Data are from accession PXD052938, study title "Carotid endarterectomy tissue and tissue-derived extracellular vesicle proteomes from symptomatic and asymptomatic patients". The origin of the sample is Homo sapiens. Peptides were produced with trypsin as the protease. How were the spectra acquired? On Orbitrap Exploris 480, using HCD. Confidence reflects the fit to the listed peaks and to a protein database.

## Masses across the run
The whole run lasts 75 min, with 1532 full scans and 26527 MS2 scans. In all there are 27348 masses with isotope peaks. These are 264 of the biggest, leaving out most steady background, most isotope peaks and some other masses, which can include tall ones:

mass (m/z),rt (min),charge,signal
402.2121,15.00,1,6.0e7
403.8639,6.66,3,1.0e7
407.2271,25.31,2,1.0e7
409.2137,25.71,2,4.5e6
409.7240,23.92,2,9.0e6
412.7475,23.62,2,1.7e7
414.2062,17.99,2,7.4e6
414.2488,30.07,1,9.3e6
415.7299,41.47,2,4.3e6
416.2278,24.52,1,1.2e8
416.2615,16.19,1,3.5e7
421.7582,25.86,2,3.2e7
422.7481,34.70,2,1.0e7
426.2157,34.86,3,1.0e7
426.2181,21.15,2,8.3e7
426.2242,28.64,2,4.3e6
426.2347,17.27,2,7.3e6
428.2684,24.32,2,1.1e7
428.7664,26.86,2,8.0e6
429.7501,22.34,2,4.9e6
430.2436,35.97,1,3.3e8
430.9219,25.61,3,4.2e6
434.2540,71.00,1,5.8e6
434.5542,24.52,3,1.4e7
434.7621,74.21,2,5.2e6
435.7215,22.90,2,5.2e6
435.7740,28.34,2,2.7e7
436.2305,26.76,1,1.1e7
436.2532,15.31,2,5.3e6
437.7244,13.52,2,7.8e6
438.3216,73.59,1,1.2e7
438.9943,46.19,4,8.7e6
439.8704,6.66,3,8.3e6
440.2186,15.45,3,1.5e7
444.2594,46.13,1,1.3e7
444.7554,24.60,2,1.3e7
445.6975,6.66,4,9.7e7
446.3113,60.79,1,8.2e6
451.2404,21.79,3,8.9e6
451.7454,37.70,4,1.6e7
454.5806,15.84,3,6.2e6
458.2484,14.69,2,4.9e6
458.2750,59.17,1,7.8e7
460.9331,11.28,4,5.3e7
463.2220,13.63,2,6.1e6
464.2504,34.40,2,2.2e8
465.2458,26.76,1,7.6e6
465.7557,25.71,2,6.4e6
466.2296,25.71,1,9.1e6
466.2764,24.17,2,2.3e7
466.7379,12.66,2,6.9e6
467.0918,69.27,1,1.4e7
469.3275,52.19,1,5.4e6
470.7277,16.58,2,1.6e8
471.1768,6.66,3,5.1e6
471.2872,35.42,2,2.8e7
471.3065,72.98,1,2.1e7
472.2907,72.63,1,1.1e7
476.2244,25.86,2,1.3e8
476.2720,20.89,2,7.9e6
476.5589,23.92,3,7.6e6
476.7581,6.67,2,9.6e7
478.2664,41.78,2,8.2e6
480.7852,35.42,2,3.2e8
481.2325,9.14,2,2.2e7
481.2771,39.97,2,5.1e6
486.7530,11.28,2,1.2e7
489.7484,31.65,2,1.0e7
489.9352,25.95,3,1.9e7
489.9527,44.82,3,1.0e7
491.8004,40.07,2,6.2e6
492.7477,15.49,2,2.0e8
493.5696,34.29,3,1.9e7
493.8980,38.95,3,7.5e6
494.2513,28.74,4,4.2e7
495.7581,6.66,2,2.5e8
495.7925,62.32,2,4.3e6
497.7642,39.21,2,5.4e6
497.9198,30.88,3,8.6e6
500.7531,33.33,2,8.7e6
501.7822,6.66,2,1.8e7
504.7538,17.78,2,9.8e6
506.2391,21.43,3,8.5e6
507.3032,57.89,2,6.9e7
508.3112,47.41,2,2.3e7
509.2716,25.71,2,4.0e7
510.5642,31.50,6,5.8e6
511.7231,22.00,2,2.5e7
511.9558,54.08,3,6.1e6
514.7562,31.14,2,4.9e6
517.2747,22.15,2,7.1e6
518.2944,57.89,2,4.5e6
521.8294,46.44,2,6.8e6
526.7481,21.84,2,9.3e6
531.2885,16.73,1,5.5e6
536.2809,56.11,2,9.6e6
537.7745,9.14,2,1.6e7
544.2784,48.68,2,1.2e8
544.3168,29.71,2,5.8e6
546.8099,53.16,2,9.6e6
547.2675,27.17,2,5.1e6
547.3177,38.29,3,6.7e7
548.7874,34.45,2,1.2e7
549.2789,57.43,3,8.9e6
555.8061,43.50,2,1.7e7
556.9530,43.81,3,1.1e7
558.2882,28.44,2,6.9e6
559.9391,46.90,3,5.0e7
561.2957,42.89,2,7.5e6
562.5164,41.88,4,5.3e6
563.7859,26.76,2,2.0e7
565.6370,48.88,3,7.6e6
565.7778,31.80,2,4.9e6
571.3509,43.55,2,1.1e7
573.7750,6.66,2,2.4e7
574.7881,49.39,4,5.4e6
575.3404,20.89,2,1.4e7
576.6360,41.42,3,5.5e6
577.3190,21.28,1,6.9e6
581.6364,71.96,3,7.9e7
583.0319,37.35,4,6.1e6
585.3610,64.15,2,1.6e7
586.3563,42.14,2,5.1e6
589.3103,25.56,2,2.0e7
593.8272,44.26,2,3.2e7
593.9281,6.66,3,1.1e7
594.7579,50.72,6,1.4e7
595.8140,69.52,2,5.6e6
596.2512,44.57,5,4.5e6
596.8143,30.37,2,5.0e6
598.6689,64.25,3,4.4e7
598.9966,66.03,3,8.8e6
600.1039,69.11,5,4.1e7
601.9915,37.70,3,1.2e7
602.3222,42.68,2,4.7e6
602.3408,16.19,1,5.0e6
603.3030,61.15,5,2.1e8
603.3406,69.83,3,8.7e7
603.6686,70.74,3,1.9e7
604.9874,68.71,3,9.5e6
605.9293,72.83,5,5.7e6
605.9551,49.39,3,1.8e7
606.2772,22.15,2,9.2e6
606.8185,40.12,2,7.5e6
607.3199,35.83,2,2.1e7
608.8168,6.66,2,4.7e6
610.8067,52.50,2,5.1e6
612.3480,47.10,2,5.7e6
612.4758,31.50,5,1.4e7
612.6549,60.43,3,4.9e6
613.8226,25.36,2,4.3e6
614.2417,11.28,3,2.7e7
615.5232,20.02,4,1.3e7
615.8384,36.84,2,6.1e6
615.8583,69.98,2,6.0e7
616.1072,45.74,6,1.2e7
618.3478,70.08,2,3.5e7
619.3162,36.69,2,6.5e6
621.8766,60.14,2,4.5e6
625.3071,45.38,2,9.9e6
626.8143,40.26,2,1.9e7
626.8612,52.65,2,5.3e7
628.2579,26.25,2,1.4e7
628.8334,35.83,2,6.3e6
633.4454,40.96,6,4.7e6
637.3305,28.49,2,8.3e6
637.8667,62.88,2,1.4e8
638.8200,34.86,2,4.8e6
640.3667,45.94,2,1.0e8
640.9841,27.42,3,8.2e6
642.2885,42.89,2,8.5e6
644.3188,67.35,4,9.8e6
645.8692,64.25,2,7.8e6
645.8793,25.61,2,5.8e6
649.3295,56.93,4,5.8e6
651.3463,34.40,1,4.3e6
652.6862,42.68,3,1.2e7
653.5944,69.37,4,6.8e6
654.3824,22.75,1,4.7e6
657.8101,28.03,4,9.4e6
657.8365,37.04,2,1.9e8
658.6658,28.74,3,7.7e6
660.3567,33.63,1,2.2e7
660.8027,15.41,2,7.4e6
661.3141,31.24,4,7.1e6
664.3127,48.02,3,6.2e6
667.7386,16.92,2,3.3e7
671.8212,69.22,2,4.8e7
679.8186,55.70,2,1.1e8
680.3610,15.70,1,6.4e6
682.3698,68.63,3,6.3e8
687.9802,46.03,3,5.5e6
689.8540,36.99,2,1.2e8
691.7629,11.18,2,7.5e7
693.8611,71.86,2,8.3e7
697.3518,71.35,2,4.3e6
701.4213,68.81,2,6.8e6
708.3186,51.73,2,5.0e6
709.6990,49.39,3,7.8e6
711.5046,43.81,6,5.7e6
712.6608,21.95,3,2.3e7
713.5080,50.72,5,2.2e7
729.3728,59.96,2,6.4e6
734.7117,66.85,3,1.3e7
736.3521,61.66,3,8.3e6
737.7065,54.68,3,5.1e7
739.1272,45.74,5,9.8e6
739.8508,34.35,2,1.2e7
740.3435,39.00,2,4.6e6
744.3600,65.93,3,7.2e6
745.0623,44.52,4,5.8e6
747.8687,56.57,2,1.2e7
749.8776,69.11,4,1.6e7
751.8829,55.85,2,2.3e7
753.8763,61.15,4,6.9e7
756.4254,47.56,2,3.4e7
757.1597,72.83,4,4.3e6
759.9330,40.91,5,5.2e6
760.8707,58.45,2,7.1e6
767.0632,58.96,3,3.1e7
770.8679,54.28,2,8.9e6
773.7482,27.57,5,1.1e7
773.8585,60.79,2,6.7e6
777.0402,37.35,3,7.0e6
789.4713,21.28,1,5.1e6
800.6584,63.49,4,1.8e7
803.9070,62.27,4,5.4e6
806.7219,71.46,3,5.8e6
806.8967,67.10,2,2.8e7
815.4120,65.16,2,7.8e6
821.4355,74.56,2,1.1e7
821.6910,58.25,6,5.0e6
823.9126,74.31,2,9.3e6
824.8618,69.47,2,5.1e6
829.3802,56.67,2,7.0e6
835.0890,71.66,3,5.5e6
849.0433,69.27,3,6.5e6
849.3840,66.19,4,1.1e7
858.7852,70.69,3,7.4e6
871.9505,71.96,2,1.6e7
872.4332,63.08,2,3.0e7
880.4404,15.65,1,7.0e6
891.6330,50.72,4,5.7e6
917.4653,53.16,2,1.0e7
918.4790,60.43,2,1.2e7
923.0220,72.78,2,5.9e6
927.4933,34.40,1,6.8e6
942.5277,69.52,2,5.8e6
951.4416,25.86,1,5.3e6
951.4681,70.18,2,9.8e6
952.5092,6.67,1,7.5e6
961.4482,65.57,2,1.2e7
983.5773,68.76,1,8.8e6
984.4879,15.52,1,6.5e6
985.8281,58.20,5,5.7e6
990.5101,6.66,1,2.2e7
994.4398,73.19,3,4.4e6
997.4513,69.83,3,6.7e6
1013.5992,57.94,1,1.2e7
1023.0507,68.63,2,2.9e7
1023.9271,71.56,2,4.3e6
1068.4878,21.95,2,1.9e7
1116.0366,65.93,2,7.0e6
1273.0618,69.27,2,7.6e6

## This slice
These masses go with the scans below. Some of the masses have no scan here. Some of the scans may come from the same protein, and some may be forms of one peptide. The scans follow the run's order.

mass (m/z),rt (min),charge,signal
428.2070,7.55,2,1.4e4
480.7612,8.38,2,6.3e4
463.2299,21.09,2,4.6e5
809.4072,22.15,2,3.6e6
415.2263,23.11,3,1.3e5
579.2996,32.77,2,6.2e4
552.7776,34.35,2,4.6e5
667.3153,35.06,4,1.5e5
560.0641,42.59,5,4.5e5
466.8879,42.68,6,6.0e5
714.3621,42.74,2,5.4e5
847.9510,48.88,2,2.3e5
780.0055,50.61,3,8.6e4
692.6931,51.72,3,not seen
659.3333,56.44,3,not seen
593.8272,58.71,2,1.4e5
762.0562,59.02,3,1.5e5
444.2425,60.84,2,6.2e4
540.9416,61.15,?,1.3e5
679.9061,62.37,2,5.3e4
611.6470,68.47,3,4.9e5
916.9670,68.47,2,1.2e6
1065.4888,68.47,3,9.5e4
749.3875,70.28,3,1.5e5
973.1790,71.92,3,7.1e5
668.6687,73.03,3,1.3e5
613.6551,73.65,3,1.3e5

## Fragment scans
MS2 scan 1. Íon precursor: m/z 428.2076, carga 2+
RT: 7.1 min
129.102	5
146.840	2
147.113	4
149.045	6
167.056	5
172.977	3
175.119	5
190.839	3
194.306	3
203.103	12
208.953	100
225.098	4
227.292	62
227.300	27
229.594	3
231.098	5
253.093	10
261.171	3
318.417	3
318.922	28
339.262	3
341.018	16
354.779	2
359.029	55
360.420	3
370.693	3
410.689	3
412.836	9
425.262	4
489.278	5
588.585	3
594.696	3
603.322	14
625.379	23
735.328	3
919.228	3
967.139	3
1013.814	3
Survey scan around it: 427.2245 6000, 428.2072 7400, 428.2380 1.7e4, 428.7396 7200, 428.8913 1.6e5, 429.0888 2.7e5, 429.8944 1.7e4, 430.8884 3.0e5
Likeliest peptide: DHNSNIR
P(correct): 75%
From: Complement factor H (CFH, P08603), if the peptide is right
Fragment assignments: 175.119 is y_1+, 225.098 is a_2+, 253.093 is b_2+, 370.693 is y_6++, 489.278 is y_4+, 603.322 is y_5+

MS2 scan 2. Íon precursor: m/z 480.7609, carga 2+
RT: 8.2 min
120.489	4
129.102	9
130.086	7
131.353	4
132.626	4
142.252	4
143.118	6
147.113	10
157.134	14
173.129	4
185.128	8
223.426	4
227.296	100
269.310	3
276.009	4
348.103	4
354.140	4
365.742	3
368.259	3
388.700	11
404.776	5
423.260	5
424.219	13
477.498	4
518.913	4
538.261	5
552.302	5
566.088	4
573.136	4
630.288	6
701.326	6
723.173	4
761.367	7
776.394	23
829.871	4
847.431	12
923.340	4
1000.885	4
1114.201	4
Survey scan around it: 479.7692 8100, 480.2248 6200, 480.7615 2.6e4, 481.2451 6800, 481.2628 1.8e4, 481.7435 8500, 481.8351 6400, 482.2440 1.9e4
Likeliest peptide: LASHEYLK
P(correct): 99%
From: Lactadherin (MFGE8, Q08431)
Fragment assignments: 129.102 is y_1-H2O+, 130.086 is y_1-NH3+, 147.113 is y_1+, 157.134 is a_2+, 185.128 is b_2+, 354.140 is internal-SHE, 388.700 is y_6++, 423.260 is y_3+, 424.219 is y_7++, 538.261 is b_5+, 552.302 is y_4+, 701.326 is b_6+, 776.394 is y_6+, 847.431 is y_7+

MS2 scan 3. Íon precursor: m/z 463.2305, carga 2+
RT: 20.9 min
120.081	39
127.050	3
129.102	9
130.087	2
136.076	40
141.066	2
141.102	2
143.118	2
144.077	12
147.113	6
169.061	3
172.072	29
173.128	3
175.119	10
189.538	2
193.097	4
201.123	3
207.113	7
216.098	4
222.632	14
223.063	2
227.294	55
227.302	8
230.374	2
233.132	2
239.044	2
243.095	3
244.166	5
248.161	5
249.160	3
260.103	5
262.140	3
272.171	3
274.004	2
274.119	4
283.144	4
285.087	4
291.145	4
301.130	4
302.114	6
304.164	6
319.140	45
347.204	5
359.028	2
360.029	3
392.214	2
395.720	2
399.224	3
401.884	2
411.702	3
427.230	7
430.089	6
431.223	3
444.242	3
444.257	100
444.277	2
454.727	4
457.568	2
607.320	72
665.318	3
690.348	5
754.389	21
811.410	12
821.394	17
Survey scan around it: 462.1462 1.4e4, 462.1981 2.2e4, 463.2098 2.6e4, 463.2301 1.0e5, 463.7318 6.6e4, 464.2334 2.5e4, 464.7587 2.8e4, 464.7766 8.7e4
Likeliest peptide: NGFYPATR
P(correct): 99%
From: Complement factor H (CFH, P08603)
Fragment assignments: 120.081 is imm. F, 136.076 is imm. Y, 144.077 is a_2+, 172.072 is b_2+, 175.119 is y_1+, 222.632 is y_4++, 291.145 is a_3+, 301.130 is b_3-H2O+, 302.114 is b_3-NH3+, 304.164 is y_5++, 319.140 is b_3+, 347.204 is y_3+, 427.230 is y_4-NH3+, 444.257 is y_4+, 607.320 is y_5+, 754.389 is y_6+, 811.410 is y_7+

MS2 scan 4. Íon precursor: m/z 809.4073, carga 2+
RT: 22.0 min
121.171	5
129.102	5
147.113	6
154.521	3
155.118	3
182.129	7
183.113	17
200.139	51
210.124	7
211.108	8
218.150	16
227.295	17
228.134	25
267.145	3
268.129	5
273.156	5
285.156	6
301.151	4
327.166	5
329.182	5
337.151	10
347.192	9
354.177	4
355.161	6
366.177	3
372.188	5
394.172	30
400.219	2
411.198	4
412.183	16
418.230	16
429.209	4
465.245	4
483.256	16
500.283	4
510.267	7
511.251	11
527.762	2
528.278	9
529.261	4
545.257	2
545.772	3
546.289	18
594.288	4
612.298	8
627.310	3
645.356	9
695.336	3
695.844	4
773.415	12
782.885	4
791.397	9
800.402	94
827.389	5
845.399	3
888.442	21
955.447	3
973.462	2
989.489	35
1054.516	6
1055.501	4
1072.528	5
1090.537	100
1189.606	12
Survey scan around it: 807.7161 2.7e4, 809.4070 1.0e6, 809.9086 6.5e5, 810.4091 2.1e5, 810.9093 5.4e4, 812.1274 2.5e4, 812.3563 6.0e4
Likeliest peptide: QVGSGVTTDQVQAEAK
P(correct): 99%
From: Immunoglobulin heavy constant mu (IGHM, P01871) (or a close relative)
Fragment assignments: 129.102 is y_1-H2O+, 147.113 is y_1+, 200.139 is a_2+, 210.124 is b_2-H2O+, 211.108 is b_2-NH3+, 218.150 is y_2+, 228.134 is b_2+, 267.145 is b_3-H2O+, 268.129 is b_3-NH3+, 285.156 is b_3+, 301.151 is internal-VGSG, 329.182 is y_3-H2O+, 347.192 is y_3+, 354.177 is b_4-H2O+, 355.161 is b_4-NH3+, 372.188 is b_4+, 400.219 is y_4-H2O+, 411.198 is b_5-H2O+, 412.183 is b_5-NH3+, 418.230 is y_4+, 429.209 is b_5+, 500.283 is a_6+, 510.267 is b_6-H2O+, 511.251 is b_6-NH3+, 528.278 is b_6+, 529.261 is y_5-NH3+, 545.772 is y_10++, 546.289 is y_5+, 612.298 is b_7-NH3+, 645.356 is y_6+, 695.844 is y_14++, 773.415 is y_7+, 800.402 is parent-H2O++, 827.389 is b_9-H2O+, 845.399 is b_9+, 888.442 is y_8+, 955.447 is b_10-H2O+, 973.462 is b_10+, 989.489 is y_9+, 1054.516 is b_11-H2O+, 1055.501 is b_11-NH3+, 1072.528 is b_11+, 1090.537 is y_10+, 1189.606 is y_11+

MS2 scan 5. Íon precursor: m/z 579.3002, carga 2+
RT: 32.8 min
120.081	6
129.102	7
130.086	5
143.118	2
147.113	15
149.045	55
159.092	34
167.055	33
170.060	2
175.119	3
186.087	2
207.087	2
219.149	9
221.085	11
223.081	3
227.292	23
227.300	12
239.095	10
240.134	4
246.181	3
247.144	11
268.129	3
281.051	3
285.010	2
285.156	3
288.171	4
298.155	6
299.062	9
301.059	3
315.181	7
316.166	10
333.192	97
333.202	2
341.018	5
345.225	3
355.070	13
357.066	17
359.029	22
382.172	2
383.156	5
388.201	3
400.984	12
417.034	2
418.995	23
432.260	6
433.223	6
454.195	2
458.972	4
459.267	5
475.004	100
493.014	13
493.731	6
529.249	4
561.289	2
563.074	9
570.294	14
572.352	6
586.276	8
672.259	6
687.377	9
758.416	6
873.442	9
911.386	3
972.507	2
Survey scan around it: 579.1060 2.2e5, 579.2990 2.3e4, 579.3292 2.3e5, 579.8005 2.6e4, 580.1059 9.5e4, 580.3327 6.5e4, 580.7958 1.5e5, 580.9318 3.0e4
Likeliest peptide: QGVDADINGLR
P(correct): 90%
From: Keratin, type I cytoskeletal 9 (KRT9, P35527) (or a close relative)
Fragment assignments: 175.119 is y_1+, 186.087 is b_2+, 268.129 is b_3-NH3+, 285.156 is b_3+, 345.225 is y_3+, 382.172 is b_4-H2O+, 383.156 is b_4-NH3+, 454.195 is b_5-NH3+, 459.267 is y_4+, 570.294 is parent-H2O++, 572.352 is y_5+, 687.377 is y_6+, 758.416 is y_7+, 873.442 is y_8+, 972.507 is y_9+

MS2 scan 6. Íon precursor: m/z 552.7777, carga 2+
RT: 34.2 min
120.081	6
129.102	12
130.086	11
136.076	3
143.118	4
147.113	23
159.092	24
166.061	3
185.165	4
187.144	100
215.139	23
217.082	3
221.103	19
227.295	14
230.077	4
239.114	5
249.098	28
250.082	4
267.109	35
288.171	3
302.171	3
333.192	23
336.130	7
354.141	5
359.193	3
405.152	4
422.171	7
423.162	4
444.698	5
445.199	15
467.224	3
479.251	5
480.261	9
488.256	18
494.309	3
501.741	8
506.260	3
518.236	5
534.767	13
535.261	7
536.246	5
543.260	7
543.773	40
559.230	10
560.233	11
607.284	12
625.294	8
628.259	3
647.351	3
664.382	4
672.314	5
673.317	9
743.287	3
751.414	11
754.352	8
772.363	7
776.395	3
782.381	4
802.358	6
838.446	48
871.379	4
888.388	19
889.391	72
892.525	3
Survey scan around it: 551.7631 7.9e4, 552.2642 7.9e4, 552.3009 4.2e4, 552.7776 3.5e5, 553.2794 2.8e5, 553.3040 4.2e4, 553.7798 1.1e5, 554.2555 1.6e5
Likeliest peptide: EHSSLAFWK
P(correct): 99%
From: Beta-2-glycoprotein 1 (APOH, P02749)
Fragment assignments: 120.081 is imm. F, 129.102 is y_1-H2O+, 130.086 is y_1-NH3+, 147.113 is y_1+, 159.092 is imm. W, 239.114 is a_2+, 249.098 is b_2-H2O+, 267.109 is b_2+, 333.192 is y_2+, 336.130 is b_3-H2O+, 354.141 is b_3+, 359.193 is internal-SSLA, 423.162 is b_4-H2O+, 479.251 is y_8-H2O++, 480.261 is y_3+, 488.256 is y_8++, 536.246 is b_5-H2O+, 543.773 is parent-H2O++, 607.284 is b_6-H2O+, 625.294 is b_6+, 647.351 is y_5-NH3+, 664.382 is y_5+, 751.414 is y_6+, 754.352 is b_7-H2O+, 772.363 is b_7+, 838.446 is y_7+

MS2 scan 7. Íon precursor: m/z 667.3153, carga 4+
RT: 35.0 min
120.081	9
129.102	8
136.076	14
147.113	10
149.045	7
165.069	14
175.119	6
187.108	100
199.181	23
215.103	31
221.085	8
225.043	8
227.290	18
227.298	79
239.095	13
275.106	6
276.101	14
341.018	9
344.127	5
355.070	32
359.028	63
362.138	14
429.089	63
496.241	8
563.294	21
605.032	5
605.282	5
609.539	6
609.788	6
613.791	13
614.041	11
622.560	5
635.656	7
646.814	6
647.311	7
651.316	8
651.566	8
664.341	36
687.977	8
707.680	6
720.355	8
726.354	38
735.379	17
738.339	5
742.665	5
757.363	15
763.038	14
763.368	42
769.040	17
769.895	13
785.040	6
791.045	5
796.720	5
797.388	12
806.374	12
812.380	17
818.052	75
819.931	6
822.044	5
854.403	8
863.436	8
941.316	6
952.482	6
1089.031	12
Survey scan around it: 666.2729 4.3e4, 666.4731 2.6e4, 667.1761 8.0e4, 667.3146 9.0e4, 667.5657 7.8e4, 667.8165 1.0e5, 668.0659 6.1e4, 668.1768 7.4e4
Likeliest peptide: DVM[Oxidation]QGTDEHVVC[Carbamidomethyl]KVQHPN[Deamidated]GNKEK
P(correct): 35%
Could also be: DVM[Oxidation]QGTDEHVVC[Carbamidomethyl]KVQHPNGN[Deamidated]KEK, probability 10%; DVM[Oxidation]QGTDEHVVC[Carbamidomethyl]KVQ[Deamidated]HPNGNKEK, probability 5%
The peaks do not settle the modification site.
From: Immunoglobulin heavy constant mu (IGHM, P01871), if the peptide is right
Fragment assignments (first sequence): 129.102 is y_1-H2O+, 147.113 is y_1+, 187.108 is a_2+, 215.103 is b_2+, 344.127 is b_3-H2O+, 362.138 is b_3+, 613.791 is y_21++++, 614.041 is y_21++++ isotope, 651.316 is parent-CH4SO++++, 651.566 is parent-CH4SO++++ isotope, 720.355 is y_12++, 726.354 is y_19+++, 769.040 is y_20+++, 769.895 is y_13++, 818.052 is y_21+++, 952.482 is y_16++, 1089.031 is y_19++

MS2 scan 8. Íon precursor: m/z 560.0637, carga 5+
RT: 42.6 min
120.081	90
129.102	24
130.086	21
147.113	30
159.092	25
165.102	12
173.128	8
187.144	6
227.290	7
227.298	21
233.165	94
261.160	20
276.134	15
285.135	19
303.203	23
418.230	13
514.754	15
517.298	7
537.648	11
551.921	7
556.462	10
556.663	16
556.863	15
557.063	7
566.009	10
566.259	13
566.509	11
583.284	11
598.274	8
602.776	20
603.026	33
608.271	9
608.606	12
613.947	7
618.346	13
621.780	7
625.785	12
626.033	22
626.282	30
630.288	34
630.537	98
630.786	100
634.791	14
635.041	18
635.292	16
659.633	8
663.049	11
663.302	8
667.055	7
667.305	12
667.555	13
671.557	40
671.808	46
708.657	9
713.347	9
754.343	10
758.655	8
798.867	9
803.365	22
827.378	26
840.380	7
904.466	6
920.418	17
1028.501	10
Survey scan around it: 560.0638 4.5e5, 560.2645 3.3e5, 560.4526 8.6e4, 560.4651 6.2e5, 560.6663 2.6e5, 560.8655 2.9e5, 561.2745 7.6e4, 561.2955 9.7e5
Likeliest peptide: LFQFHFHWGSTNEHGSEHTVDGVK
P(correct): 99%
From: Carbonic anhydrase 1 (CA1, P00915)
Fragment assignments: 120.081 is imm. F, 129.102 is y_1-H2O+, 130.086 is y_1-NH3+, 147.113 is y_1+, 159.092 is imm. W, 233.165 is a_2+, 261.160 is b_2+, 276.134 is internal-FQ, 285.135 is internal-FH, 303.203 is y_3+, 418.230 is y_4+, 514.754 is y_10++, 517.298 is y_5+, 551.921 is y_16+++, 556.462 is parent-H2O^5, 556.663 is parent-NH3^5, 556.863 is parent-NH3^5 isotope, 557.063 is parent-NH3^5 2nd isotope, 583.284 is y_11++, 608.271 is internal-HFHW, 613.947 is y_17+++, 618.346 is y_6+, 659.633 is y_18+++, 708.657 is y_19+++, 754.343 is y_20+++, 798.867 is y_15++, 803.365 is y_21+++, 827.378 is y_16++, 920.418 is y_17++, 1028.501 is y_10+

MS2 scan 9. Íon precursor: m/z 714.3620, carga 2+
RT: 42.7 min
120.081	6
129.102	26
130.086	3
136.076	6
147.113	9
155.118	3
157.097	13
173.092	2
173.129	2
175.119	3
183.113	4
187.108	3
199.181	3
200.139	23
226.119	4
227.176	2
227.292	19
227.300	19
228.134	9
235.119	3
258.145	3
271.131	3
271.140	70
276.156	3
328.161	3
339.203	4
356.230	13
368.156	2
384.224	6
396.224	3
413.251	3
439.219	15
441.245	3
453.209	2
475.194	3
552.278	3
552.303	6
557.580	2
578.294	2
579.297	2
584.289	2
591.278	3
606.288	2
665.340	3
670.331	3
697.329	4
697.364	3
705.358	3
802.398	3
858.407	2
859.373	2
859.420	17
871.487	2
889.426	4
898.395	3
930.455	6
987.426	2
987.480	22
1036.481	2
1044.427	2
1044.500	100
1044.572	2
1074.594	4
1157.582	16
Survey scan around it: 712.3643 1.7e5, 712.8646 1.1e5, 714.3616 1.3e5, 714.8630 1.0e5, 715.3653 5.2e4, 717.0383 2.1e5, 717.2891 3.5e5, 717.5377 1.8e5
Likeliest peptide: GVNIGGAGSYIYEK
P(correct): 99%
From: Cysteine-rich protein 2 (CRIP2, P52943)
Fragment assignments: 129.102 is a_2+, 130.086 is y_1-NH3+, 136.076 is imm. Y, 147.113 is y_1+, 157.097 is b_2+, 200.139 is internal-NI-CO, 228.134 is internal-NI, 258.145 is y_2-H2O+, 271.140 is b_3+, 276.156 is y_2+, 356.230 is a_4+, 384.224 is b_4+, 413.251 is a_5+, 439.219 is y_3+, 441.245 is b_5+, 552.278 is b_7-NH3+, 552.303 is y_4+, 579.297 is y_11++, 705.358 is parent-H2O++, 802.398 is y_6+, 858.407 is b_10-H2O+, 859.420 is y_7+, 930.455 is y_8+, 987.480 is y_9+, 1044.500 is y_10+, 1157.582 is y_11+

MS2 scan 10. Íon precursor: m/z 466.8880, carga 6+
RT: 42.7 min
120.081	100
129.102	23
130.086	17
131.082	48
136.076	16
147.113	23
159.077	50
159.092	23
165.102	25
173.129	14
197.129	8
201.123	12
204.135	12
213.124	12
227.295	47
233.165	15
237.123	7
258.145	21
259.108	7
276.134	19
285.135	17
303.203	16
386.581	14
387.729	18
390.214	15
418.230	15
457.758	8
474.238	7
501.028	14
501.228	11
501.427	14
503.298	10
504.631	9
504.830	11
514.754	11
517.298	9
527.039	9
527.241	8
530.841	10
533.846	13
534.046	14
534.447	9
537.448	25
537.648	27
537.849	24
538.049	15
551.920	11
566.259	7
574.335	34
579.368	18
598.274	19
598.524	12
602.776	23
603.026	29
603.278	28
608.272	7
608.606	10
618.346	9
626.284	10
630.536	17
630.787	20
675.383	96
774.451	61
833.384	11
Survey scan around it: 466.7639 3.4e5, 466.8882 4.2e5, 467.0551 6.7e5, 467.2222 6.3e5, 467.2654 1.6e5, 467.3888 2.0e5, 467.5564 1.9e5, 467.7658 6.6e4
The same neutral mass as scan 8, in a different charge state and at about the same time. The peaks in common include scan 8's y_1+, y_3+, y_4+, y_5+, y_6+, y_10++ and y_16+++.
Likeliest peptide: LFQFHFHWGSTNEHGSEHTVDGVK
P(correct): 90%
From: Carbonic anhydrase 1 (CA1, P00915)
Fragment assignments: 120.081 is imm. F, 129.102 is y_1-H2O+, 130.086 is y_1-NH3+, 147.113 is y_1+, 159.092 is imm. W, 233.165 is a_2+, 303.203 is y_3+, 418.230 is y_4+, 514.754 is y_10++, 517.298 is y_5+, 551.920 is y_16+++, 618.346 is y_6+

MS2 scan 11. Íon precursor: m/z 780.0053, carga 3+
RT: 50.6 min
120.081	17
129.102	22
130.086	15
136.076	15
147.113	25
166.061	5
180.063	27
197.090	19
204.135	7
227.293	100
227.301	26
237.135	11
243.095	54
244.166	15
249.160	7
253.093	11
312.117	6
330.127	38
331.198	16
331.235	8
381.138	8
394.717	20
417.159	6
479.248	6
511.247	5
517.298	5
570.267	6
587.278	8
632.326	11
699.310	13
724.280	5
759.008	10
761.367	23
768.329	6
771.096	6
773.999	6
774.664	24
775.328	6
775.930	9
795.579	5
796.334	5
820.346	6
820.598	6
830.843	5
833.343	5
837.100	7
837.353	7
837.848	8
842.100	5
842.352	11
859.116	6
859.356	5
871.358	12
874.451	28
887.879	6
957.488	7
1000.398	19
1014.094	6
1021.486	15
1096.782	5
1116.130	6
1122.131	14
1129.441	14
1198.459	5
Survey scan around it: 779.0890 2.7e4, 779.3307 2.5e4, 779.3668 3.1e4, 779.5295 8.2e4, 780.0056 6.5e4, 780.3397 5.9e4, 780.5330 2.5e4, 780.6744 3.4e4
Likeliest peptide: DHFGLEGDEESTM[Oxidation]LEDSVSPK
P(correct): 99%
From: Talin-1 (TLN1, Q9Y490)
Fragment assignments: 120.081 is imm. F, 129.102 is y_1-H2O+, 130.086 is y_1-NH3+, 147.113 is y_1+, 244.166 is y_2+, 253.093 is b_2+, 331.198 is y_3+, 479.248 is y_9-CH4SO++, 511.247 is y_9++, 517.298 is y_5+, 570.267 is b_5+, 632.326 is y_6+, 699.310 is b_6+, 761.367 is y_7+, 773.999 is parent-H2O+++, 820.346 is y_15++, 871.358 is b_8+, 874.451 is y_8+, 957.488 is y_9-CH4SO+, 1000.398 is b_9+, 1021.486 is y_9+, 1129.441 is b_10+, 1198.459 is b_11-H2O+

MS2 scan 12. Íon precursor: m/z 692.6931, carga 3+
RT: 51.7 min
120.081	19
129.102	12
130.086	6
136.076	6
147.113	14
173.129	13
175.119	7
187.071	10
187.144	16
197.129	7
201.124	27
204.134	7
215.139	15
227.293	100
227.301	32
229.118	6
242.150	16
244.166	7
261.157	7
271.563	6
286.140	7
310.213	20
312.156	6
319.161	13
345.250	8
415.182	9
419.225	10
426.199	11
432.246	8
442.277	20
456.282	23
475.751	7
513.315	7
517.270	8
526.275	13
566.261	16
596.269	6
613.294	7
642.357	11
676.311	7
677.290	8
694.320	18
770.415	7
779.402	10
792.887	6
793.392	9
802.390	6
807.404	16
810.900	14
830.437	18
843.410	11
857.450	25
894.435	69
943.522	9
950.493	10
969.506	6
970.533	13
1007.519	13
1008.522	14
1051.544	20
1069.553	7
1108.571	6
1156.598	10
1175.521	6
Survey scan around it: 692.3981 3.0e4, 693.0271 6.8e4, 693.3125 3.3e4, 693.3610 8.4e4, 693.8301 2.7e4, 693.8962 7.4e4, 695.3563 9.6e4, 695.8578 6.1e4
Likeliest peptide: LTLQPVDNSTISLQM[Oxidation]GTNK
P(correct): 99%
From: Calponin-3 (CNN3, Q15417)
Fragment assignments: 129.102 is y_1-H2O+, 130.086 is y_1-NH3+, 147.113 is y_1+, 187.144 is a_2+, 197.129 is b_2-H2O+, 215.139 is b_2+, 261.157 is y_2+, 310.213 is b_3-H2O+, 312.156 is internal-PVD, 419.225 is y_4+, 426.199 is internal-PVDN, 456.282 is b_4+, 566.261 is y_5+, 676.311 is y_6-H2O+, 677.290 is y_6-NH3+, 694.320 is y_6+, 802.390 is y_15-NH3++, 807.404 is y_7+, 810.900 is y_15++, 830.437 is y_8-CH4SO+, 894.435 is y_8+, 943.522 is y_9-CH4SO+, 950.493 is b_9-H2O+, 1007.519 is y_9+, 1008.522 is y_9+ isotope, 1051.544 is b_10-H2O+, 1069.553 is b_10+, 1108.571 is y_10+
Probably mixed in: DLGELSQEAPGLR, 2+, precursor 692.86. Ions: 175.119 is y_1+, 229.118 is b_2+, 286.140 is b_3+, 415.182 is b_4+, 442.277 is y_4+, 513.315 is y_5+, 642.357 is y_6+, 770.415 is y_7+, 857.450 is y_8+, 970.533 is y_9+, 1156.598 is y_11+

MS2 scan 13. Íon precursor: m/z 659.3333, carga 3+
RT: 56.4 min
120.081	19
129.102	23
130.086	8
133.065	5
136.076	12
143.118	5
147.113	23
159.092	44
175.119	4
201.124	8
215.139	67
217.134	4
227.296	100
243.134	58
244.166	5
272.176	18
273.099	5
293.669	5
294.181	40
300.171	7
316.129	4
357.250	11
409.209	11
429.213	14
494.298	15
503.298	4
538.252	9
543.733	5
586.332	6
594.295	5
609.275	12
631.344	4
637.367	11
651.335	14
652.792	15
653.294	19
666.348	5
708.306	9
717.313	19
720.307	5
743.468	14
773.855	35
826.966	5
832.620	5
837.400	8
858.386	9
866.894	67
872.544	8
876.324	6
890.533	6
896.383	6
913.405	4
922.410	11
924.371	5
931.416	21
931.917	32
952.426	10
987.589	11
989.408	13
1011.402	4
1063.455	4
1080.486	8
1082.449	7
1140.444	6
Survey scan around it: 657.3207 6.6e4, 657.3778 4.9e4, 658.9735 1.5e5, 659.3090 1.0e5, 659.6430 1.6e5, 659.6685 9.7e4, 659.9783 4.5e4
Likeliest peptide: TC[Cysteinyl]PKPDDLPFSTVVPLK
P(correct): 40%
From: Beta-2-glycoprotein 1 (APOH, P02749), if the peptide is right
Fragment assignments: 120.081 is imm. F, 129.102 is y_1-H2O+, 130.086 is y_1-NH3+, 147.113 is y_1+, 357.250 is y_3+, 494.298 is y_9++, 543.733 is b_9++, 743.468 is y_7+, 826.966 is y_15++, 876.324 is b_7+, 890.533 is y_8+, 987.589 is y_9+, 989.408 is b_8+

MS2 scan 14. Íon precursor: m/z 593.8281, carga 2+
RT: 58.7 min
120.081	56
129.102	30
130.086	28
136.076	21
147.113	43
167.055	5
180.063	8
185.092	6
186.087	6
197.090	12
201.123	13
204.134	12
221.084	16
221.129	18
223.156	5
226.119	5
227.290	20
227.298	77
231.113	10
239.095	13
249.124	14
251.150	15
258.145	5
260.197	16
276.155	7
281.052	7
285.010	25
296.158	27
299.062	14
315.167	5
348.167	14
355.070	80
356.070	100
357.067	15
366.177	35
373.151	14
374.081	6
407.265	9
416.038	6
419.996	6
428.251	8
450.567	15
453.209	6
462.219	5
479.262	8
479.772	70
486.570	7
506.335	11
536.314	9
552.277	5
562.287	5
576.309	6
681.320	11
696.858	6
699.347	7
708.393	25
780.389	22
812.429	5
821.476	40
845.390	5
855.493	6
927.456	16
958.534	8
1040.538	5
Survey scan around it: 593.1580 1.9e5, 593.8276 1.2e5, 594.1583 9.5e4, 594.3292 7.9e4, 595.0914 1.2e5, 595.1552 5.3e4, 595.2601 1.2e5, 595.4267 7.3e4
Likeliest peptide: DLHLSDVFLK
P(correct): 99%
From: Complement component C6 (C6, P13671)
Fragment assignments: 120.081 is imm. F, 129.102 is y_1-H2O+, 130.086 is y_1-NH3+, 147.113 is y_1+, 201.123 is a_2+, 260.197 is y_2+, 348.167 is b_3-H2O+, 366.177 is b_3+, 407.265 is y_3+, 453.209 is internal-HLSD, 479.262 is b_4+, 479.772 is y_8++, 506.335 is y_4+, 536.314 is y_9++, 681.320 is b_6+, 708.393 is y_6+, 780.389 is b_7+, 821.476 is y_7+, 927.456 is b_8+, 958.534 is y_8+, 1040.538 is b_9+

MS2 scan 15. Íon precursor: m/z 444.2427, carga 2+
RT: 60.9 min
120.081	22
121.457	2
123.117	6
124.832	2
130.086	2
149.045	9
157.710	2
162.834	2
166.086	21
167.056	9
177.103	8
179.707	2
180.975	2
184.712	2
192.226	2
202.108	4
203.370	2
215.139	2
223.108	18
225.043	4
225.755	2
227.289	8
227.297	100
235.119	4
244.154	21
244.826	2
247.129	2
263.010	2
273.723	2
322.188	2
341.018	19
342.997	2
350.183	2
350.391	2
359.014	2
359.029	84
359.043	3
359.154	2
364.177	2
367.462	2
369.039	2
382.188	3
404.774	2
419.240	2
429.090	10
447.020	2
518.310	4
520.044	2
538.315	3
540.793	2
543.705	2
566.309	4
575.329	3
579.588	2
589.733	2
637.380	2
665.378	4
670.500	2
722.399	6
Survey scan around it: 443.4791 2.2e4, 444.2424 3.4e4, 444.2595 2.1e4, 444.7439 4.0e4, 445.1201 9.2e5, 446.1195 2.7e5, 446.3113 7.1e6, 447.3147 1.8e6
Likeliest peptide: FPHLAVGF
P(correct): 98%
From: Blood group Rh(D) polypeptide (RHD, Q02161) (or a close relative)
Fragment assignments: 120.081 is imm. F, 166.086 is y_1+, 223.108 is y_2+, 364.177 is b_3-H2O+, 382.188 is b_3+, 538.315 is a_5+, 566.309 is b_5+, 637.380 is a_6+, 665.378 is b_6+, 722.399 is b_7+

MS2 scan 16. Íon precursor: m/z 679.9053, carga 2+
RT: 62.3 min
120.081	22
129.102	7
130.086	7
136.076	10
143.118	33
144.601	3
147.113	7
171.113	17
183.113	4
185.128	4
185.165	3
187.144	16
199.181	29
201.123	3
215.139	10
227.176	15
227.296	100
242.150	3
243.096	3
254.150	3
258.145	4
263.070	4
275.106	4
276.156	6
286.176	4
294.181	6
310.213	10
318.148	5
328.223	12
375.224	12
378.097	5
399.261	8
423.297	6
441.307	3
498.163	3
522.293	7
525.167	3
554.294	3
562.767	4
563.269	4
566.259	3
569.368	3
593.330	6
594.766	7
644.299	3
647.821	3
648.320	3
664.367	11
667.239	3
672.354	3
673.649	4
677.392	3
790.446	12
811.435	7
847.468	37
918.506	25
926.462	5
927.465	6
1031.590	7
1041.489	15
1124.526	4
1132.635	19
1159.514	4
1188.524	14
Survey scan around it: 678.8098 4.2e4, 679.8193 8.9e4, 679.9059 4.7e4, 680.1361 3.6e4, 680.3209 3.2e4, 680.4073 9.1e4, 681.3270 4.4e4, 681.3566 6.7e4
Likeliest peptide: IITLAGPTNAIFK
P(correct): 99%
From: Poly(rC)-binding protein 2 (PCBP2, Q15366)
Fragment assignments: 120.081 is imm. F, 129.102 is y_1-H2O+, 130.086 is y_1-NH3+, 147.113 is y_1+, 199.181 is a_2+, 227.176 is b_2+, 242.150 is internal-LAG, 286.176 is internal-TLA, 294.181 is y_2+, 310.213 is b_3-H2O+, 328.223 is b_3+, 399.261 is internal-ITLA, 423.297 is b_4-H2O+, 441.307 is b_4+, 569.368 is b_6+, 790.446 is y_7+, 847.468 is y_8+, 918.506 is y_9+, 1031.590 is y_10+, 1132.635 is y_11+
Probably mixed in: AVM[Oxidation]DDFAAFVEK, 2+, precursor 679.82. Ions: 171.113 is b_2+, 276.156 is y_2+, 318.148 is b_3+, 375.224 is y_3+, 522.293 is y_4+, 593.330 is y_5+, 664.367 is y_6+, 811.435 is y_7+, 926.462 is y_8+, 1041.489 is y_9+, 1188.524 is y_10+

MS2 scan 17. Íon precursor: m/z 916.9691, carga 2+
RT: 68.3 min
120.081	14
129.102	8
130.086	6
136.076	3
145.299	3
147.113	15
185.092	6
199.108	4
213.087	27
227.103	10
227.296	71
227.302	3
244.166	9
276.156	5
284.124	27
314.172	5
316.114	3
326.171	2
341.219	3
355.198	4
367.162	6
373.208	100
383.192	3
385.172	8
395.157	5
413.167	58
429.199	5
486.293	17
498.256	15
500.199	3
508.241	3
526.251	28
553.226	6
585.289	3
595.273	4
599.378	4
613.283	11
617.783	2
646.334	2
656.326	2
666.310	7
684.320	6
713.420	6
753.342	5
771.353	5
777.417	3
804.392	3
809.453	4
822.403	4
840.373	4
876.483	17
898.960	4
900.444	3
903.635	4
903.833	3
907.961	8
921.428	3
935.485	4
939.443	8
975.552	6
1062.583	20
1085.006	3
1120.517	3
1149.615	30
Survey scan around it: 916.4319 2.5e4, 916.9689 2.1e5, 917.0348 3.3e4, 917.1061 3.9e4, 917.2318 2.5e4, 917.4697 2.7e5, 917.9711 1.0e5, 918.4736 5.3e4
Likeliest peptide: PDAELSASSVYNLLPEK
P(correct): 99%
From: Alpha-2-macroglobulin (A2M, P01023)
Fragment assignments: 129.102 is y_1-H2O+, 130.086 is y_1-NH3+, 136.076 is imm. Y, 147.113 is y_1+, 185.092 is a_2+, 199.108 is internal-PE-CO, 213.087 is b_2+, 227.103 is internal-PE, 276.156 is y_2+, 284.124 is b_3+, 314.172 is internal-AEL, 316.114 is internal-DAE, 341.219 is internal-NLL, 355.198 is y_3-H2O+, 373.208 is y_3+, 385.172 is a_4+, 395.157 is b_4-H2O+, 413.167 is b_4+, 429.199 is internal-DAEL, 486.293 is y_4+, 498.256 is a_5+, 508.241 is b_5-H2O+, 526.251 is b_5+, 585.289 is a_6+, 595.273 is b_6-H2O+, 599.378 is y_5+, 613.283 is b_6+, 656.326 is a_7+, 666.310 is b_7-H2O+, 684.320 is b_7+, 713.420 is y_6+, 753.342 is b_8-H2O+, 771.353 is b_8+, 840.373 is b_9-H2O+, 876.483 is y_7+, 907.961 is parent-H2O++, 939.443 is b_10-H2O+, 975.552 is y_8+, 1062.583 is y_9+, 1120.517 is b_11+, 1149.615 is y_10+

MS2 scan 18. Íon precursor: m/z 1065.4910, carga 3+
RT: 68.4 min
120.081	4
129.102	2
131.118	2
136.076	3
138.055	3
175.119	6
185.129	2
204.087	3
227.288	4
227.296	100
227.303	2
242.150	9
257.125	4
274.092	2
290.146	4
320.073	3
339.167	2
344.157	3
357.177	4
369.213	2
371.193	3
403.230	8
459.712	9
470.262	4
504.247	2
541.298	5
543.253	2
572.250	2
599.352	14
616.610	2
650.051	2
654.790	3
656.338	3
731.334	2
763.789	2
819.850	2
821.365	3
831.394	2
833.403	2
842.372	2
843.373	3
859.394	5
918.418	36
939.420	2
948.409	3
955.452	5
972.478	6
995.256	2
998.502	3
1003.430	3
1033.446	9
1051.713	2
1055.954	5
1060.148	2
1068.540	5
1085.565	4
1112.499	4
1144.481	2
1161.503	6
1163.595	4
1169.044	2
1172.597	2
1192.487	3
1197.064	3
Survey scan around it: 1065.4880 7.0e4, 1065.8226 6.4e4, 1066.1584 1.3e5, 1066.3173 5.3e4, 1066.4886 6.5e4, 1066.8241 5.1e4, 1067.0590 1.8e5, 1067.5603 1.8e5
Likeliest peptide: LQETSNWLLSQQQADGSFQDPC[Cysteinyl]PVLDR
P(correct): 90%
From: Complement C4-A (C4A, P0C0L4)
Fragment assignments: 120.081 is imm. F, 175.119 is y_1+, 242.150 is b_2+, 257.125 is internal-QQ, 290.146 is y_2+, 320.073 is internal-PC[Cysteinyl], 344.157 is internal-SQQ, 371.193 is b_3+, 403.230 is y_3+, 459.712 is y_7++, 572.250 is y_9-H2O++, 599.352 is y_5+, 654.790 is y_10++, 819.850 is y_14++, 821.365 is y_6+, 842.372 is b_7-NH3+, 859.394 is b_7+, 918.418 is y_7+, 955.452 is b_8-NH3+, 972.478 is b_8+, 1003.430 is y_17-NH3++, 1033.446 is y_8+, 1068.540 is b_9-NH3+, 1085.565 is b_9+, 1144.481 is y_9-NH3+, 1161.503 is y_9+, 1172.597 is b_10+

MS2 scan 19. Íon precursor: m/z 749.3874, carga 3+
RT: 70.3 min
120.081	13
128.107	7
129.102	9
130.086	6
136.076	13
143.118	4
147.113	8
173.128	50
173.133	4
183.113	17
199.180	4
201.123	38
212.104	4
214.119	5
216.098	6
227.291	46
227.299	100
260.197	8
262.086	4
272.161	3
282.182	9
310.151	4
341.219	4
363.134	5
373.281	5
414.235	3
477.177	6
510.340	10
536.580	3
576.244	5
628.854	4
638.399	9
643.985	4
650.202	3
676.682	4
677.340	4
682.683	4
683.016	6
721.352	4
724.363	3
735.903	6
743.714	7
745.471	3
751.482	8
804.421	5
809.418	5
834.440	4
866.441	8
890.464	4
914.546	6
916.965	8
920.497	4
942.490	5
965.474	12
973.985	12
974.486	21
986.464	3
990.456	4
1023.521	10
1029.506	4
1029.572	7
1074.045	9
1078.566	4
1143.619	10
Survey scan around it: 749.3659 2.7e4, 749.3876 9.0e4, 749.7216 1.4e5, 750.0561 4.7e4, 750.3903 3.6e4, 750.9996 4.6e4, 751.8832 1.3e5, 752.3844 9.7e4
Likeliest peptide: VTVNTNM[Oxidation]VDLNDYLQHILK
P(correct): 99%
From: Coatomer subunit beta (COPB1, P53618)
Fragment assignments: 129.102 is y_1-H2O+, 130.086 is y_1-NH3+, 136.076 is imm. Y, 147.113 is y_1+, 173.128 is a_2+, 183.113 is b_2-H2O+, 201.123 is b_2+, 214.119 is internal-VN, 216.098 is internal-NT, 260.197 is y_2+, 262.086 is internal-NM[Oxidation], 282.182 is b_3-H2O+, 363.134 is internal-TNM[Oxidation], 373.281 is y_3+, 414.235 is b_4+, 477.177 is internal-NTNM[Oxidation], 510.340 is y_4+, 628.854 is y_10++, 638.399 is y_5+, 682.683 is y_17+++, 683.016 is y_17+++ isotope, 735.903 is y_12++, 743.714 is parent-NH3+++, 751.482 is y_6+, 809.418 is y_13++, 834.440 is y_14-CH4SO++, 866.441 is y_14++, 914.546 is y_7+, 916.965 is y_15++, 965.474 is y_16-NH3++, 973.985 is y_16++, 974.486 is y_16++ isotope, 990.456 is b_9+, 1023.521 is y_17++, 1029.572 is y_8+, 1074.045 is y_18++, 1143.619 is y_9+

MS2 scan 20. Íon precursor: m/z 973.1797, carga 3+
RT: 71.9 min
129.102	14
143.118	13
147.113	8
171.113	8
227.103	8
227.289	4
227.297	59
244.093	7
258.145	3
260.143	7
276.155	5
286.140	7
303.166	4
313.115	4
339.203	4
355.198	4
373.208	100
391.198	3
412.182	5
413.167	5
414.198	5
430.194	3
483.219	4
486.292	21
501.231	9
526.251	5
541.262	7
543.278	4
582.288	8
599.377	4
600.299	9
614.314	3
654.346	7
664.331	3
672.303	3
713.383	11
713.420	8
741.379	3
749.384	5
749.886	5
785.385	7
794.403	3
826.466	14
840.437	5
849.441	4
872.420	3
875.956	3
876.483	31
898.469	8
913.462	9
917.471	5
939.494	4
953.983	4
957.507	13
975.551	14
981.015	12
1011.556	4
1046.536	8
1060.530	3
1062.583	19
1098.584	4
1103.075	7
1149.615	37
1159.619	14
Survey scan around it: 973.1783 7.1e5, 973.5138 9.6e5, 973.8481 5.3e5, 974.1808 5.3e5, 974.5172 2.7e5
Against scan 17, the neutral mass is about 1084.59 Da heavier. Recurring here: that scan's y_3+, y_4+, y_5+, y_6+, y_7+, y_8+, y_9+ and y_10+.
Likeliest peptide: AVDQSVLLMKPDAELSASSVYNLLPEK
P(correct): 99%
From: Alpha-2-macroglobulin (A2M, P01023)
Fragment assignments: 129.102 is y_1-H2O+, 143.118 is a_2+, 147.113 is y_1+, 171.113 is b_2+, 227.103 is internal-PE, 244.093 is internal-DQ, 258.145 is a_3+, 260.143 is internal-MK, 276.155 is y_2+, 286.140 is b_3+, 355.198 is y_3-H2O+, 373.208 is y_3+, 391.198 is internal-YNL, 413.167 is internal-PDAE, 414.198 is b_4+, 430.194 is internal-VDQS, 483.219 is b_5-H2O+, 486.292 is y_4+, 501.231 is b_5+, 526.251 is internal-PDAEL, 582.288 is b_6-H2O+, 599.377 is y_5+, 600.299 is b_6+, 654.346 is y_12++, 713.383 is b_7+, 713.420 is y_6+, 749.384 is b_14++, 749.886 is b_14++ isotope, 826.466 is b_8+, 840.437 is b_16-H2O++, 849.441 is b_16++, 875.956 is b_17-H2O++, 876.483 is y_7+, 939.494 is b_9-H2O+, 957.507 is b_9+, 975.551 is y_8+, 981.015 is y_18++, 1046.536 is y_19++, 1062.583 is y_9+, 1149.615 is y_10+, 1159.619 is y_21++

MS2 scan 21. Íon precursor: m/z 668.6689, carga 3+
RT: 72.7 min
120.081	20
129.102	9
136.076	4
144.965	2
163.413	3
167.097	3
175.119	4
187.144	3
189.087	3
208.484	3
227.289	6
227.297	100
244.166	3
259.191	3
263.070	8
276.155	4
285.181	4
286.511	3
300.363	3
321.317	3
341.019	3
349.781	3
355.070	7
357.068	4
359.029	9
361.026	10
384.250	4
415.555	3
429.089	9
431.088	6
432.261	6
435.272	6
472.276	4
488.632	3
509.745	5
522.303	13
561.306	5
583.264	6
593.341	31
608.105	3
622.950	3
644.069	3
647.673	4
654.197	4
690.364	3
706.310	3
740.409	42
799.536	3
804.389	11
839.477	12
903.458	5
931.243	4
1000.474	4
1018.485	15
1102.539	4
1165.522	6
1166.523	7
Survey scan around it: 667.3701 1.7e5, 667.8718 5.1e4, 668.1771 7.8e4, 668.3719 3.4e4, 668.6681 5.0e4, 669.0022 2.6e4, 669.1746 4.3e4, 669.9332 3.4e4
Likeliest peptide: KFGVEQDVDM[Oxidation]VFASFIR
P(correct): 99%
From: Pyruvate kinase PKM (PKM, P14618)
Fragment assignments: 120.081 is imm. F, 175.119 is y_1+, 263.070 is internal-DM[Oxidation], 432.261 is b_4+, 435.272 is y_3+, 509.745 is b_9++, 522.303 is y_4+, 561.306 is b_5+, 583.264 is b_10++, 593.341 is y_5+, 740.409 is y_6+, 804.389 is b_7+, 839.477 is y_7+, 903.458 is b_8+, 1000.474 is b_9-H2O+, 1018.485 is b_9+, 1165.522 is b_10+, 1166.523 is b_10+ isotope

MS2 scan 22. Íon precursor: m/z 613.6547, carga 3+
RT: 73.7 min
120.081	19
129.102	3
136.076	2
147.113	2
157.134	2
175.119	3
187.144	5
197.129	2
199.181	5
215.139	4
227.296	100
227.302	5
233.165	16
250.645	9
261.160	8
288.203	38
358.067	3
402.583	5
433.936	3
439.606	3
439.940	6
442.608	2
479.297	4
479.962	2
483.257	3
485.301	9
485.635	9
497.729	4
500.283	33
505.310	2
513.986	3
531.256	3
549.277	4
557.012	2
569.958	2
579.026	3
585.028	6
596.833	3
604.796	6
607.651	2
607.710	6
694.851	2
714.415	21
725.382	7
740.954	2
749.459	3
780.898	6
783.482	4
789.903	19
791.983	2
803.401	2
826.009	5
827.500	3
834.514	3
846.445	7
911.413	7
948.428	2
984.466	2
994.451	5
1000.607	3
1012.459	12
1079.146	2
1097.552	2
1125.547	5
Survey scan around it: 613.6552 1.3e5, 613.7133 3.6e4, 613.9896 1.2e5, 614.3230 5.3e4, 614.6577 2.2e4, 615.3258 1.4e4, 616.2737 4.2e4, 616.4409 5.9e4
Likeliest peptide: FLEQELETITIPDLR, carrying a sodium ion in place of a proton (+21.982 Da) at an undetermined site
P(correct): 90%
From: Phospholipid transfer protein (PLTP, P55058)
Fragment assignments: 120.081 is imm. F, 175.119 is y_1+, 187.144 is internal-TI-CO, 197.129 is internal-TI-H2O, 215.139 is internal-TI, 233.165 is a_2+, 250.645 is y_4++, 261.160 is b_2+, 288.203 is y_2+, 483.257 is y_4-NH3+, 500.283 is y_4+, 596.833 is y_10++, 607.651 is parent-H2O+++, 714.415 is y_6+, 725.382 is y_12++, 780.898 is y_13-H2O++, 789.903 is y_13++, 827.500 is y_7+, 846.445 is y_14++, 911.413 is b_7+, 984.466 is a_8+, 994.451 is b_8-H2O+, 1012.459 is b_8+, 1097.552 is a_9+, 1125.547 is b_9+

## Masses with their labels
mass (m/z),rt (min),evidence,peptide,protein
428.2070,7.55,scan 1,DHNSNIR (uncertain),"CFH, if the peptide is right"
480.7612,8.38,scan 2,LASHEYLK,MFGE8
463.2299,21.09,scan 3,NGFYPATR,CFH
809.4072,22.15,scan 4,QVGSGVTTDQVQAEAK,IGHM (or a close relative)
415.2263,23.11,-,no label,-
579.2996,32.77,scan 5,QGVDADINGLR,KRT9 (or a close relative)
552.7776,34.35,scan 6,EHSSLAFWK,APOH
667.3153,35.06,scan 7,DVM[Oxidation]QGTDEHVVC[Carbamidomethyl]KVQHPN[Deamidated]GNKEK (only a guess),"IGHM, if the peptide is right"
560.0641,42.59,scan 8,LFQFHFHWGSTNEHGSEHTVDGVK,CA1
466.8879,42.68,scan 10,LFQFHFHWGSTNEHGSEHTVDGVK,CA1
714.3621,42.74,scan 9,GVNIGGAGSYIYEK,CRIP2
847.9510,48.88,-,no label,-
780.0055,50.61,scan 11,DHFGLEGDEESTM[Oxidation]LEDSVSPK,TLN1
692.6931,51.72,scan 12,LTLQPVDNSTISLQM[Oxidation]GTNK,CNN3
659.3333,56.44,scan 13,TC[Cysteinyl]PKPDDLPFSTVVPLK (only a guess),"APOH, if the peptide is right"
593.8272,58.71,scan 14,DLHLSDVFLK,C6
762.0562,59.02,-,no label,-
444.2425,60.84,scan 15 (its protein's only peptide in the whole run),FPHLAVGF,RHD (or a close relative) (rests on one peptide)
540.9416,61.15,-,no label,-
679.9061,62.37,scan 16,IITLAGPTNAIFK,PCBP2
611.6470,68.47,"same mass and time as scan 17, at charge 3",PDAELSASSVYNLLPEK,A2M
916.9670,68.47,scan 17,PDAELSASSVYNLLPEK,A2M
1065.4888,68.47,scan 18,LQETSNWLLSQQQADGSFQDPC[Cysteinyl]PVLDR,C4A
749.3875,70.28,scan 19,VTVNTNM[Oxidation]VDLNDYLQHILK,COPB1
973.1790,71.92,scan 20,AVDQSVLLMKPDAELSASSVYNLLPEK,A2M
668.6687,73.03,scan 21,KFGVEQDVDM[Oxidation]VFASFIR,PKM
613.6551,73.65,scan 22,FLEQELETITIPDLR with a sodium ion in place of a proton (+21.982 Da) (unlocalised),PLTP

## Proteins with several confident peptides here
- Scans 17 and 20: 2 peptides of Alpha-2-macroglobulin (A2M, P01023). These scans cover residues 599-625 of its 1474 residues.